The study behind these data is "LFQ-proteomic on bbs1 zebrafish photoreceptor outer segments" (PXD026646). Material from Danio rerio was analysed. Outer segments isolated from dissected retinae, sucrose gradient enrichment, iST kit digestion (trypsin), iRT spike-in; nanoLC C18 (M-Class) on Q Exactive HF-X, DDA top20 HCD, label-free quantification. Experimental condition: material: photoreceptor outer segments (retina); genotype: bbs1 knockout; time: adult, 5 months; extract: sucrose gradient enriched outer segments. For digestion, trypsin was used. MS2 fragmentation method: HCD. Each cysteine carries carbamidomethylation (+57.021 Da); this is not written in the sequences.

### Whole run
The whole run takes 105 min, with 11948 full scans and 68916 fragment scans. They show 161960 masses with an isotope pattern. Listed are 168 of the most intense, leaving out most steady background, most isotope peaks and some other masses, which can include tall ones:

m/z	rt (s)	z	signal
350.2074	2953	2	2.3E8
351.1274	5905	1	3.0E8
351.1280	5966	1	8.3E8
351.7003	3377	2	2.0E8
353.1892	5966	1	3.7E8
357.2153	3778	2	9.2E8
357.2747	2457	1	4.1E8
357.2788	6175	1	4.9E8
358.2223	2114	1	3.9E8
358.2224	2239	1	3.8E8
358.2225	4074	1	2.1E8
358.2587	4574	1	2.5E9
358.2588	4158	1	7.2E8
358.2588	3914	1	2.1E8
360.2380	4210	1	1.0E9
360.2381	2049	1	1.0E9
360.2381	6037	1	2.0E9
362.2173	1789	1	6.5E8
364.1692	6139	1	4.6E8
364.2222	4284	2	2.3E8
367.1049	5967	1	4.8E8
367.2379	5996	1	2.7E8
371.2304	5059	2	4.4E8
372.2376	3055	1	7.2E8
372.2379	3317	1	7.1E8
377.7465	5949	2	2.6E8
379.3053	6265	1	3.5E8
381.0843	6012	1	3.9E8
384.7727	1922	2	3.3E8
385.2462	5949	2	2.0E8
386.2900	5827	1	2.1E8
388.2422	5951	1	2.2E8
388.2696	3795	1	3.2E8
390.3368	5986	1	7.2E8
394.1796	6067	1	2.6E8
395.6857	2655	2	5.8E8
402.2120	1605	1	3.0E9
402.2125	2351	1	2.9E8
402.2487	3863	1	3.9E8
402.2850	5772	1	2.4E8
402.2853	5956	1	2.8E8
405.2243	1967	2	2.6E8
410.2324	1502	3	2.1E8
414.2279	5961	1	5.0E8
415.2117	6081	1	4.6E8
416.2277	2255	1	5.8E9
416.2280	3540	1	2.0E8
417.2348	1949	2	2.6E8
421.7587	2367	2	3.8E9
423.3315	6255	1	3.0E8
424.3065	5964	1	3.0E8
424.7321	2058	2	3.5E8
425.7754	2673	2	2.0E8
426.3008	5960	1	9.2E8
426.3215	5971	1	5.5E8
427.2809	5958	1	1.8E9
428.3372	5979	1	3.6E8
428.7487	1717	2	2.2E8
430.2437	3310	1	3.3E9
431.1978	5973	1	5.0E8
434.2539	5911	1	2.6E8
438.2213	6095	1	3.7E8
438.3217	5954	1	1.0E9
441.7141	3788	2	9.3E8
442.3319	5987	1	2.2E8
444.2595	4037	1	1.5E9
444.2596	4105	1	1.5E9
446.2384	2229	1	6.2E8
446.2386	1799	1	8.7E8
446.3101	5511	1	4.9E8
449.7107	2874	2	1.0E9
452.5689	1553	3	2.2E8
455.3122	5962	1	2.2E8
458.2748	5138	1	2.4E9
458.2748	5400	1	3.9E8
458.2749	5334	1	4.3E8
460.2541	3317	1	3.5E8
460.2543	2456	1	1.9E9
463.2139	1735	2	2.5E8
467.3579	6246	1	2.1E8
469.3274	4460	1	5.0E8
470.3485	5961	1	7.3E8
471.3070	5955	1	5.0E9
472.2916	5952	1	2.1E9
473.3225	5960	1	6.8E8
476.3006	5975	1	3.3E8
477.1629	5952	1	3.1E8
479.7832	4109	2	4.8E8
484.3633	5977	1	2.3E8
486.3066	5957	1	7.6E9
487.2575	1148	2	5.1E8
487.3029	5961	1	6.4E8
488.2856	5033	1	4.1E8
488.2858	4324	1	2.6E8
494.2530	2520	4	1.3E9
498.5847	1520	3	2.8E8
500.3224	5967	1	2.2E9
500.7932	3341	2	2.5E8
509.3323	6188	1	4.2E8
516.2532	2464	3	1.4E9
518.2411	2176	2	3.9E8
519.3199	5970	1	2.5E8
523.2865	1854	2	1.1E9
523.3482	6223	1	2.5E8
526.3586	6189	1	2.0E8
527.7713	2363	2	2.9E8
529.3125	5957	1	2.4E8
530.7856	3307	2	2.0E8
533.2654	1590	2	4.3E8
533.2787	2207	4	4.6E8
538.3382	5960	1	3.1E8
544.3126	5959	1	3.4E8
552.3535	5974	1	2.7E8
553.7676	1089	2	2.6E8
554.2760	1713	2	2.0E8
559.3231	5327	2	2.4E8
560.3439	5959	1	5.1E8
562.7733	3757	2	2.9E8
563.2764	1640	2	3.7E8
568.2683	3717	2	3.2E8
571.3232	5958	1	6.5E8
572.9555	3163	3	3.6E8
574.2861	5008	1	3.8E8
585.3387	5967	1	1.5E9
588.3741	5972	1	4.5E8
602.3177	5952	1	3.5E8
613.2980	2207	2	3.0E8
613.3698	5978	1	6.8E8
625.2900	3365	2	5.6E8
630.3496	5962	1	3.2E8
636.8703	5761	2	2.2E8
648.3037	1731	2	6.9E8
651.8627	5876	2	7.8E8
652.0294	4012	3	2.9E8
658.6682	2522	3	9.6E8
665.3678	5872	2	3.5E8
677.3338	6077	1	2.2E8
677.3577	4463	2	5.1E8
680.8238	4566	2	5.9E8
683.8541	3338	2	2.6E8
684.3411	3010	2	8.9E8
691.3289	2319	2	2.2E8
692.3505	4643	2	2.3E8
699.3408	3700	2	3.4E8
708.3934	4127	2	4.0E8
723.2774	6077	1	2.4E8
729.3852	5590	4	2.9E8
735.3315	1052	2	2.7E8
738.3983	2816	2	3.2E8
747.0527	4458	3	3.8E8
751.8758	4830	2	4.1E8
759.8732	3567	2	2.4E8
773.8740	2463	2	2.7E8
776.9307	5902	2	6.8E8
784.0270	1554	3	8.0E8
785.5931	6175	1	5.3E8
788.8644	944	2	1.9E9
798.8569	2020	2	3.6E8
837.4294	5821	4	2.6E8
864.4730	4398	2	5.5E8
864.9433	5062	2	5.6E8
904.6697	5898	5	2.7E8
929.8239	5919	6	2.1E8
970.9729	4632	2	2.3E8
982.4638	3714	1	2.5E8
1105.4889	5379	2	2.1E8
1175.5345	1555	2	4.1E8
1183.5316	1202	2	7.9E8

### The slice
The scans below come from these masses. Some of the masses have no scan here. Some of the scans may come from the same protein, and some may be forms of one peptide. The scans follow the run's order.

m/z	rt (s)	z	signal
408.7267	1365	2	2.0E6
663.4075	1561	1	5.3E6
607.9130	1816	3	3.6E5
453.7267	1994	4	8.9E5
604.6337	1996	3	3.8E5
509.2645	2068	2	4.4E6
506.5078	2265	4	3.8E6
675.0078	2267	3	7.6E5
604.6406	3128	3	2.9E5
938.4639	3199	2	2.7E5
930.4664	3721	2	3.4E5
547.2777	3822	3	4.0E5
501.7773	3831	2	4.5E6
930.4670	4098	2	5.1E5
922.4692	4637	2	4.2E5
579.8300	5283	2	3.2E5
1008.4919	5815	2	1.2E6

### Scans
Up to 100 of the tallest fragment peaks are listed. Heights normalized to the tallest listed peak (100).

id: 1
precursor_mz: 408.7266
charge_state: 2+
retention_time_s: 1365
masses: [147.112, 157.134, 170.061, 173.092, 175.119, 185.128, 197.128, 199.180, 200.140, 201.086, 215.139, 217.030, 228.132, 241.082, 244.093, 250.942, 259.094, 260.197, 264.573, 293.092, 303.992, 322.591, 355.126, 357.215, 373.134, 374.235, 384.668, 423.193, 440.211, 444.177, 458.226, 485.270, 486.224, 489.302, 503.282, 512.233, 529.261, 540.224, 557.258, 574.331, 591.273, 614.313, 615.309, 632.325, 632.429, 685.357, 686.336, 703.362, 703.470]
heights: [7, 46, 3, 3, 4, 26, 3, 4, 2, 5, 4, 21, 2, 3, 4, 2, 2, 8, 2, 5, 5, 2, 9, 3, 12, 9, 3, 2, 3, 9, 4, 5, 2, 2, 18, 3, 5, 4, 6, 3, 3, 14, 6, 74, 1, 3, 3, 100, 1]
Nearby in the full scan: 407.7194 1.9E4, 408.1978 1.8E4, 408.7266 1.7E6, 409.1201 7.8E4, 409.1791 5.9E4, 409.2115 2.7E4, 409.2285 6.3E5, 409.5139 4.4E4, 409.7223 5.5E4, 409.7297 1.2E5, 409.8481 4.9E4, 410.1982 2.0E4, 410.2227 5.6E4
Shortlist:
1. LAEENIK, probability 0.98
Peak identities: 147.112 = y1, 157.134 = a2, 173.092 = int AE-CO, 185.128 = b2, 201.086 = int AE, 241.082 = int EE-H2O, 244.093 = int EN, 259.094 = int EE, 260.197 = y2, 355.126 = int EEN-H2O, 357.215 = y3-NH3, 373.134 = int EEN, 374.235 = y3, 485.270 = y4-H2O, 503.282 = y4, 529.261 = a5, 557.258 = b5, 614.313 = y5-H2O, 632.325 = y5, 685.357 = y6-H2O, 686.336 = y6-NH3, 703.362 = y6

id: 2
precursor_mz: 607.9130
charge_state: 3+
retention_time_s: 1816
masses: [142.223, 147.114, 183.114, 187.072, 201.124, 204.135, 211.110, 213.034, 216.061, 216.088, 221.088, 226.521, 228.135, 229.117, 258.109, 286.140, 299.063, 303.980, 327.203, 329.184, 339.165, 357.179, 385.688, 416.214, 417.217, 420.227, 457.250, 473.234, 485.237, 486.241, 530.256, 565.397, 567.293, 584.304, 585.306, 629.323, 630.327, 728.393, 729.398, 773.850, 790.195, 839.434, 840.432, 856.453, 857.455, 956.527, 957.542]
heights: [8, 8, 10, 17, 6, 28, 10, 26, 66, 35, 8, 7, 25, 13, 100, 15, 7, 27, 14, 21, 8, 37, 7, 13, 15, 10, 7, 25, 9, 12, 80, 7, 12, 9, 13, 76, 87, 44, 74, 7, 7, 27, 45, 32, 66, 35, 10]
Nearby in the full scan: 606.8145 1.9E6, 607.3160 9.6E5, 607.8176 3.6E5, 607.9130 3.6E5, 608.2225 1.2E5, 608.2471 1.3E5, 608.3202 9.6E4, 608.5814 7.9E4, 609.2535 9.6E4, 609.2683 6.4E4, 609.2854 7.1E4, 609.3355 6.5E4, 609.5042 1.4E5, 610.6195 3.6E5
Shortlist: no confident match
Several fragments fit a peptide of similar m/z: AGEVQVVGGPDGK (2+), giving 147.114 = y1, 204.135 = y2, 258.109 = b3, 357.179 = b4, 416.214 = y4, 473.234 = y5, 485.237 = b5, 530.256 = y6, 584.304 = b6, 629.323 = y7, 728.393 = y8, 856.453 = y9

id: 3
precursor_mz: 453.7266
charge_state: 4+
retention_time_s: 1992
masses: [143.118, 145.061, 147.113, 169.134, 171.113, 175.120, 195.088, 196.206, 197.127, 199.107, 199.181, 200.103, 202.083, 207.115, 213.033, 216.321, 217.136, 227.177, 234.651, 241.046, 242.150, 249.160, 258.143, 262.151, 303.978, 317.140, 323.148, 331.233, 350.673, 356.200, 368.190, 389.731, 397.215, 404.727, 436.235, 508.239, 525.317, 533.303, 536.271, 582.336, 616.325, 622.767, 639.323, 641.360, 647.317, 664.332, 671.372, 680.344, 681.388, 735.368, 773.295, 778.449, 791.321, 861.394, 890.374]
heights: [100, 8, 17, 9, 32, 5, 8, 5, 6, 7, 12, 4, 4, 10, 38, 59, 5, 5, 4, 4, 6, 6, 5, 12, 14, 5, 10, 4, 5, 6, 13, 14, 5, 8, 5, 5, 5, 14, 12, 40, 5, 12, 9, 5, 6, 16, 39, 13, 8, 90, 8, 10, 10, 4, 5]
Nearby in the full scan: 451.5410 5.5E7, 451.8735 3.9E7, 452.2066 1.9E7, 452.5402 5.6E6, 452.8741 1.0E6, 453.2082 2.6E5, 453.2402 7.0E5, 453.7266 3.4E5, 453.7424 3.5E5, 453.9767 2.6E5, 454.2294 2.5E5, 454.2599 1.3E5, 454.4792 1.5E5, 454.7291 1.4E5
Shortlist:
1. SGVYQHMSGSPVGGHAIK, probability 0.99
Peak identities: 145.061 = b2, 147.113 = y1, 234.651 = y4++, 331.233 = y3, 389.731 = y8++, 525.317 = y5, 582.336 = y6, 639.323 = y13++, 778.449 = y8, 890.374 = b8

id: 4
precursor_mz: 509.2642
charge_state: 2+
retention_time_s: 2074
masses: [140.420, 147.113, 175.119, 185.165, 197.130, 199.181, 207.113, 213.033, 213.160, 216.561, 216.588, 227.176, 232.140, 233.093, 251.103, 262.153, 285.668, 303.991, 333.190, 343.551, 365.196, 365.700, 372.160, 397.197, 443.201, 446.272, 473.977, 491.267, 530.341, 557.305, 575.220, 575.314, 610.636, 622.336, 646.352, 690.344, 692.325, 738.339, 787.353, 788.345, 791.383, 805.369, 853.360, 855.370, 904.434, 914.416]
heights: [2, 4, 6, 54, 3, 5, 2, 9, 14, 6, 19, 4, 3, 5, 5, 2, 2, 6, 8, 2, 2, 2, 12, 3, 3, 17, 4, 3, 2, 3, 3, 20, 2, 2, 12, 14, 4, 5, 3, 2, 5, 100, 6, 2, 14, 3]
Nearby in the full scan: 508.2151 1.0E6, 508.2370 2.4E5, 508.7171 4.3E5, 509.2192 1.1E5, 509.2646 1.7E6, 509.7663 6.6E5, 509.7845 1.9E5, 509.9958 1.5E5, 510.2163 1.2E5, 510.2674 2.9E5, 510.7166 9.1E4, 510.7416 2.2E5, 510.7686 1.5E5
Shortlist:
1. LVDDELASR, probability 0.99
Peak identities: 175.119 = y1, 185.165 = a2, 213.160 = b2, 262.153 = y2, 333.190 = y3, 446.272 = y4, 557.305 = y5-H2O, 575.314 = y5, 690.344 = y6, 787.353 = y7-H2O, 788.345 = y7-NH3, 805.369 = y7, 904.434 = y8

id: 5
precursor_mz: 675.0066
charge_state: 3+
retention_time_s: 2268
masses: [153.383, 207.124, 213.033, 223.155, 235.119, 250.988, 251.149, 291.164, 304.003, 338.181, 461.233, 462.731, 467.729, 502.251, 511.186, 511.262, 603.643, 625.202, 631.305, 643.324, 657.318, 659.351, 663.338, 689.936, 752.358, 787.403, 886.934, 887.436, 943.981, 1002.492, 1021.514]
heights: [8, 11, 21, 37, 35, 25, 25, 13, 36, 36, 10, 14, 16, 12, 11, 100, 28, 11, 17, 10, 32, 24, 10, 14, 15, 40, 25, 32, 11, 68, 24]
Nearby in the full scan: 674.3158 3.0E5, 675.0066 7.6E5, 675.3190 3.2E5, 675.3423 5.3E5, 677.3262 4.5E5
Shortlist:
1. HILDTHGLDPHQATASGPR, probability 0.90
Peak identities: 207.124 = int PH-CO, 223.155 = a2, 235.119 = int PH, 251.149 = b2, 462.731 = y9++, 502.251 = y10-H2O++, 511.262 = y10++, 659.351 = y7, 787.403 = y8, 886.934 = y17++, 887.436 = y17++ isotope, 1002.492 = b9, 1021.514 = y10

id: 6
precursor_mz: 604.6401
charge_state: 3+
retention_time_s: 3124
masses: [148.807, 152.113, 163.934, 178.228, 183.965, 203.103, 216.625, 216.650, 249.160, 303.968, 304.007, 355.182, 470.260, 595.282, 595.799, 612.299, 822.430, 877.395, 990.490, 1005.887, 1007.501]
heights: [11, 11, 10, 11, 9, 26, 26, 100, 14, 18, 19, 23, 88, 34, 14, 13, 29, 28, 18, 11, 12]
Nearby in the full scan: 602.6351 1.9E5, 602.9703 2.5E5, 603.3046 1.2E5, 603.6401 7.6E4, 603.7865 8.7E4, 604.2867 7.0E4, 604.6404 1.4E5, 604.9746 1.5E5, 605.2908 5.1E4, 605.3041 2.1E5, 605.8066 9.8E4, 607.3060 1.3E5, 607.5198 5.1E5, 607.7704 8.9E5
Shortlist:
1. GKEPEAPILYEDPPEK, probability 0.90
Peak identities: 355.182 = b7++, 470.260 = y4, 595.282 = b6-NH3, 612.299 = b6, 822.430 = b8, 877.395 = y7, 990.490 = y8

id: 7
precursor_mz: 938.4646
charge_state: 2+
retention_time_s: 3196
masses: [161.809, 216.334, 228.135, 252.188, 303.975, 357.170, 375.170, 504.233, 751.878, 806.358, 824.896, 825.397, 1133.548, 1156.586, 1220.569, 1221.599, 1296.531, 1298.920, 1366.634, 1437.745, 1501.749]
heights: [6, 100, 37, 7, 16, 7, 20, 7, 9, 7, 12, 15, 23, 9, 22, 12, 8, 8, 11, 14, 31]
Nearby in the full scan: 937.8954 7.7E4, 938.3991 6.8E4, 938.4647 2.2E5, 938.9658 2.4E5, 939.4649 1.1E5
Shortlist:
1. VQM[Oxidation]PALSPTM[Oxidation]EEGNIVK, probability 0.90
Peak identities: 228.135 = b2, 375.170 = b3, 824.896 = y15++, 825.397 = y15++ isotope, 1133.548 = y10, 1156.586 = y11-CH4SO, 1220.569 = y11, 1437.745 = y14-CH4SO, 1501.749 = y14

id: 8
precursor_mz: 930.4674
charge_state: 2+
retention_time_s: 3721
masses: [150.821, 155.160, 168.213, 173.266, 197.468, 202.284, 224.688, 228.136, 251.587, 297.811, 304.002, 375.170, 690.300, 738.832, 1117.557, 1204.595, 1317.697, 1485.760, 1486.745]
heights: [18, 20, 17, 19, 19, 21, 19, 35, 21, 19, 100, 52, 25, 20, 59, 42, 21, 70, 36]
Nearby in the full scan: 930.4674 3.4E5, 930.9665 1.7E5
Compared with scan 7, this peptide measures about 15.99 Da lighter. The peaks in common include that scan's b2 and b3. Moved by the same mass: scan 7's y10 to 1117.557, y11 to 1204.595, y14 to 1485.760.
Shortlist:
1. VQM[Oxidation]PALSPTMEEGNIVK, probability 0.90
Peak identities: 228.136 = b2, 375.170 = b3, 1117.557 = y10, 1204.595 = y11, 1317.697 = y12, 1485.760 = y14

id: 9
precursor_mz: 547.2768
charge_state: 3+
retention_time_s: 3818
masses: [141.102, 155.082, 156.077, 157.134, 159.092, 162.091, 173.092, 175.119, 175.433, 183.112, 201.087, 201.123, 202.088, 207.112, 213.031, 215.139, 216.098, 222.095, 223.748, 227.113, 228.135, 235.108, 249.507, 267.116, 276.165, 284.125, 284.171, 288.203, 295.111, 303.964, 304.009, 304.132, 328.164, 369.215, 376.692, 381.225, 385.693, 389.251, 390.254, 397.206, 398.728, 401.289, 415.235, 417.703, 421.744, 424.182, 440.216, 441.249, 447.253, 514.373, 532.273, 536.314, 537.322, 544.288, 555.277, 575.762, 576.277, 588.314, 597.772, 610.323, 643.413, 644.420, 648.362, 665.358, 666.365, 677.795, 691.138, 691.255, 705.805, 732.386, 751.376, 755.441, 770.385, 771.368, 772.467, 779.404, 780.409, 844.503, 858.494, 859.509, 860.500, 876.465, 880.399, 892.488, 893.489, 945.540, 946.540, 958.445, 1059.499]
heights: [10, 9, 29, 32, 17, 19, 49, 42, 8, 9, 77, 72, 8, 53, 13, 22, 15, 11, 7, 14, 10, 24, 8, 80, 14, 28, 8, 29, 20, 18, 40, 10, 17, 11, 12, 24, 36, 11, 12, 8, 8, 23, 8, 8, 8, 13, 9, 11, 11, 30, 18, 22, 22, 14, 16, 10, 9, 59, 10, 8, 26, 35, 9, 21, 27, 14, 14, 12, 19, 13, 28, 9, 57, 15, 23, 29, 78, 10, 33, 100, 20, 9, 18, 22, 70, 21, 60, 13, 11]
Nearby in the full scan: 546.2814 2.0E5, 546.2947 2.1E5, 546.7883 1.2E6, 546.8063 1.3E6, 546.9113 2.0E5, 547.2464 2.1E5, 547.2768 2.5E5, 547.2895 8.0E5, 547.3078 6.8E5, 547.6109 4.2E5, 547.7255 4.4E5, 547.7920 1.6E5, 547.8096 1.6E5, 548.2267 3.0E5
Shortlist:
1. ALPADITGMPEYPHK, probability 0.90
Peak identities: 157.134 = a2, 284.171 = y2, 328.164 = y5-H2O++, 376.692 = y6-H2O++, 381.225 = y3, 385.693 = y6++, 544.288 = y4, 770.385 = y6, 958.445 = y8, 1059.499 = y9
Looks chimeric with: AELNEFLTR (2+), giving 175.119 = y1, 201.087 = b2, 276.165 = y2, 389.251 = y3, 665.358 = y5, 779.404 = y6, 892.488 = y7

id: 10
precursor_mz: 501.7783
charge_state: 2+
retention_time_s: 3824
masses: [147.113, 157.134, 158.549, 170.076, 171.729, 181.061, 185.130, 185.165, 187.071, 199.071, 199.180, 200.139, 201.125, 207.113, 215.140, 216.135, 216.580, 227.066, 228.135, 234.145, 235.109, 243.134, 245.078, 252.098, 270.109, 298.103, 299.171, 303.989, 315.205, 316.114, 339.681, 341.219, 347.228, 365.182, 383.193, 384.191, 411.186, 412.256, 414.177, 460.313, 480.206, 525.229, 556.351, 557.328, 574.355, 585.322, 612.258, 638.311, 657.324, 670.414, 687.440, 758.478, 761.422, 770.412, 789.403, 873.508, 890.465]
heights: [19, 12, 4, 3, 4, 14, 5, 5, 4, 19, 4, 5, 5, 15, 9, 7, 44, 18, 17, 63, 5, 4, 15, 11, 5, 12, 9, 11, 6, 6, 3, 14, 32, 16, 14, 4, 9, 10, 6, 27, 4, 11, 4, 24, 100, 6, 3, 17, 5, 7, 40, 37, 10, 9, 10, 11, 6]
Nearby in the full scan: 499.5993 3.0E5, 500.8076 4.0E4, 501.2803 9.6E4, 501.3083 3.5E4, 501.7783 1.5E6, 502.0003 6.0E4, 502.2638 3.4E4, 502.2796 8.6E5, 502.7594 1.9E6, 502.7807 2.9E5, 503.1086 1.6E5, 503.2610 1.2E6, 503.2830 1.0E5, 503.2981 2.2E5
Shortlist:
1. EDALNLLSK, probability 0.99
Peak identities: 147.113 = y1, 157.134 = int AL-CO, 185.130 = int AL, 187.071 = int DA, 200.139 = int LN-CO, 201.125 = int LS, 216.135 = y2-H2O, 227.066 = b2-H2O, 228.135 = int LN, 234.145 = y2, 245.078 = b2, 298.103 = b3-H2O, 299.171 = int ALN, 316.114 = b3, 341.219 = int LNL, 347.228 = y3, 411.186 = b4-H2O, 412.256 = int ALNL, 460.313 = y4, 525.229 = b5-H2O, 556.351 = y5-H2O, 557.328 = y5-NH3, 574.355 = y5, 638.311 = b6-H2O, 670.414 = y6-NH3, 687.440 = y6, 758.478 = y7, 873.508 = y8

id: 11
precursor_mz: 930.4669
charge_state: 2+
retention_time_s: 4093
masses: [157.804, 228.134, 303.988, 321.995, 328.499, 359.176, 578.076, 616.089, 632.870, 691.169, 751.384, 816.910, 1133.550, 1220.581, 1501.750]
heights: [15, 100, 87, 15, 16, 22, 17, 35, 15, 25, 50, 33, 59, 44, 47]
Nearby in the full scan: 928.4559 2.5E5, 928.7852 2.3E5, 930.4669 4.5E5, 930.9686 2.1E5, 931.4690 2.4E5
Against scan 7, this peptide measures about 16.00 Da lighter. Shared peaks include scan 7's b2, y10, y11 and y14. Shifted by that mass, divided by the ion's charge: that scan's b3 to 359.176, y15++ to 816.910.
Shortlist:
1. VQMPALSPTM[Oxidation]EEGNIVK, probability 0.90
Peak identities: 228.134 = b2, 359.176 = b3, 751.384 = y14++, 816.910 = y15++, 1133.550 = y10, 1220.581 = y11, 1501.750 = y14

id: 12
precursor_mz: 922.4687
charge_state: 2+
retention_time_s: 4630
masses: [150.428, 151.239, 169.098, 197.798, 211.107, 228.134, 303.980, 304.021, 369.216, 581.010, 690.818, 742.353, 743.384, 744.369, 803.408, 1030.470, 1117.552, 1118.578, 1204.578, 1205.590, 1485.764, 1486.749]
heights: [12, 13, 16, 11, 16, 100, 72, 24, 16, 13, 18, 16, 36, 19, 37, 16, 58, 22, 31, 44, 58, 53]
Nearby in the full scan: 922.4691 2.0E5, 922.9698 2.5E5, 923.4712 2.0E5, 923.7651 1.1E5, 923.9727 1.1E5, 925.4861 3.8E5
Compared with scan 11, the neutral mass is about 16.00 Da lighter. Recurring here: scan 11's b2. Shifted by that mass, divided by the ion's charge: scan 11's y10 to 1117.552, y11 to 1204.578, y14 to 1485.764, y14++ to 743.384.
Shortlist:
1. VQMPALSPTMEEGNIVK, probability 0.90
Peak identities: 169.098 = int PA, 211.107 = b2-NH3, 228.134 = b2, 369.216 = int PALS, 743.384 = y14++, 1117.552 = y10, 1204.578 = y11, 1205.590 = y11 isotope, 1485.764 = y14

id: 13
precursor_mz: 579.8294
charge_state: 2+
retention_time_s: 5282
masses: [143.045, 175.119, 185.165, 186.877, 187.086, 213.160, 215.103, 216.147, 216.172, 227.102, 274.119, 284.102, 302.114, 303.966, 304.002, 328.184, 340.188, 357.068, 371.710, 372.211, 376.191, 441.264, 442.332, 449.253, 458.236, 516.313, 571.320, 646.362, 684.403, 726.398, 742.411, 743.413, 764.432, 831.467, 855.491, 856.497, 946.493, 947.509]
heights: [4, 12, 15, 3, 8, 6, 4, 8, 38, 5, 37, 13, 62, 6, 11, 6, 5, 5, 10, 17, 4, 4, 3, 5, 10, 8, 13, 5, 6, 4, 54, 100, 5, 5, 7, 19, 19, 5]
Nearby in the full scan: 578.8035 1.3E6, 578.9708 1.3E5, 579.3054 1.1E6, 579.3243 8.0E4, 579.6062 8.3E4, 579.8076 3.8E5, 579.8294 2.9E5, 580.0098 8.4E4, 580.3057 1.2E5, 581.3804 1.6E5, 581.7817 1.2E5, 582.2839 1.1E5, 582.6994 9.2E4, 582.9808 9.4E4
Shortlist:
1. LVDFLLGPER, probability 0.99
Peak identities: 175.119 = y1, 185.165 = a2, 213.160 = b2, 328.184 = b3, 458.236 = y4, 571.320 = y5, 684.403 = y6, 831.467 = y7, 855.491 = b8, 946.493 = y8

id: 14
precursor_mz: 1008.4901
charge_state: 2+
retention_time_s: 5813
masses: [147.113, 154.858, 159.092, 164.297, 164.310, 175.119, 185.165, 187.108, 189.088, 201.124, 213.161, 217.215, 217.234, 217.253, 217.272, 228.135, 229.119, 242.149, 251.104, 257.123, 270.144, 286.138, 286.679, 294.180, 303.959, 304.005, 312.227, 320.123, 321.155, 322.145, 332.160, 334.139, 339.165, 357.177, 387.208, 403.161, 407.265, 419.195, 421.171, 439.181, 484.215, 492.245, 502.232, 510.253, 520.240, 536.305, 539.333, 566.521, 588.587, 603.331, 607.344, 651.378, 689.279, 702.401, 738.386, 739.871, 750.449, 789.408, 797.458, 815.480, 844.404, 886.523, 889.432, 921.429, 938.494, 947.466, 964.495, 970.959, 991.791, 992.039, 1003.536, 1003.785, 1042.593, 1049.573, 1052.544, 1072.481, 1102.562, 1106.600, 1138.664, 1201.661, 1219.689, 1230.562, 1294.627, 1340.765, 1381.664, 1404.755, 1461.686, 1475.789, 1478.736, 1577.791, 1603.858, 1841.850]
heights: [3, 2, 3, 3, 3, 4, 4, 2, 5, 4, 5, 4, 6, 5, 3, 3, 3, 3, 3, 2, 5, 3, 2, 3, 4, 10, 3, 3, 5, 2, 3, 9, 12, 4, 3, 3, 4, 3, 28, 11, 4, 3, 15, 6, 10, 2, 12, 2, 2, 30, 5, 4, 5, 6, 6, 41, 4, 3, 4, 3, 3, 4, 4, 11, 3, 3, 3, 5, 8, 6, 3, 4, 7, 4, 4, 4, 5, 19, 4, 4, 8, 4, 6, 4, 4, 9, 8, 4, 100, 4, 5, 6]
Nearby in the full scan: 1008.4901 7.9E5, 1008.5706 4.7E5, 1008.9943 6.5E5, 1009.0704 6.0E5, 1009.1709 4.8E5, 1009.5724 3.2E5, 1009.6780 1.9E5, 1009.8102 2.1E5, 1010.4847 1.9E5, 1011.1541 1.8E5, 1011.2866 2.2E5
Shortlist:
1. TSYSVPSNQNSIMAELFK, probability 0.99
Peak identities: 147.113 = y1, 187.108 = int SV, 189.088 = b2, 201.124 = int SI, 251.104 = int SY, 294.180 = y2, 334.139 = b3-H2O, 407.265 = y3, 421.171 = b4-H2O, 439.181 = b4, 520.240 = b5-H2O, 536.305 = y4, 607.344 = y5, 738.386 = y6, 739.871 = y13++, 789.408 = y14++, 938.494 = y8, 1052.544 = y9, 1294.627 = y11, 1381.664 = y12, 1461.686 = y13-NH3, 1478.736 = y13, 1577.791 = y14

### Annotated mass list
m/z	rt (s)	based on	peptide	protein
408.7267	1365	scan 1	LAEENIK	pdhx
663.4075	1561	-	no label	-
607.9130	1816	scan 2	no label	-
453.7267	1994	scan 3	SGVYQHMSGSPVGGHAIK	ctsba
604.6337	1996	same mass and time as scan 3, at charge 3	SGVYQHMSGSPVGGHAIK	ctsba
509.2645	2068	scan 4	LVDDELASR	pdhx
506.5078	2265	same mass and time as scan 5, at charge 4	HILDTHGLDPHQATASGPR	pdhx
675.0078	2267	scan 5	HILDTHGLDPHQATASGPR	pdhx
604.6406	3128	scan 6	GKEPEAPILYEDPPEK	apex1
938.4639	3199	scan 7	VQM[Oxidation]PALSPTM[Oxidation]EEGNIVK	pdhx
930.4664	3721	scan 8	VQM[Oxidation]PALSPTMEEGNIVK	pdhx
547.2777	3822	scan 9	ALPADITGMPEYPHK	apex1
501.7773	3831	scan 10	EDALNLLSK	pdhx
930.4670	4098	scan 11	VQMPALSPTM[Oxidation]EEGNIVK	pdhx
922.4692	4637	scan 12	VQMPALSPTMEEGNIVK	pdhx
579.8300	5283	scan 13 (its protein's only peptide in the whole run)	LVDFLLGPER	chrnb5a (rests on one peptide)
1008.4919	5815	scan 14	TSYSVPSNQNSIMAELFK	ctsba

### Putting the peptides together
- Scans 1, 4, 5, 7, 8, 10, 11 and 12: 5 peptides of Dihydrolipoamide acetyltransferase component of pyruvate dehydrogenase complex (pdhx, A0A8M2BI02). These scans cover residues 65-81, 188-206, 212-220, 303-309 and 457-465 of its 484 residues.
- Scans 3 and 14: 2 peptides of Cathepsin B (ctsba, Q6PH75). These scans cover residues 227-244 and 263-280 of its 330 residues.
- Scans 6 and 9: 2 peptides of DNA repair nuclease APEX1 (apex1, A0MTA1). These scans cover residues 29-44 and 96-110 of its 310 residues.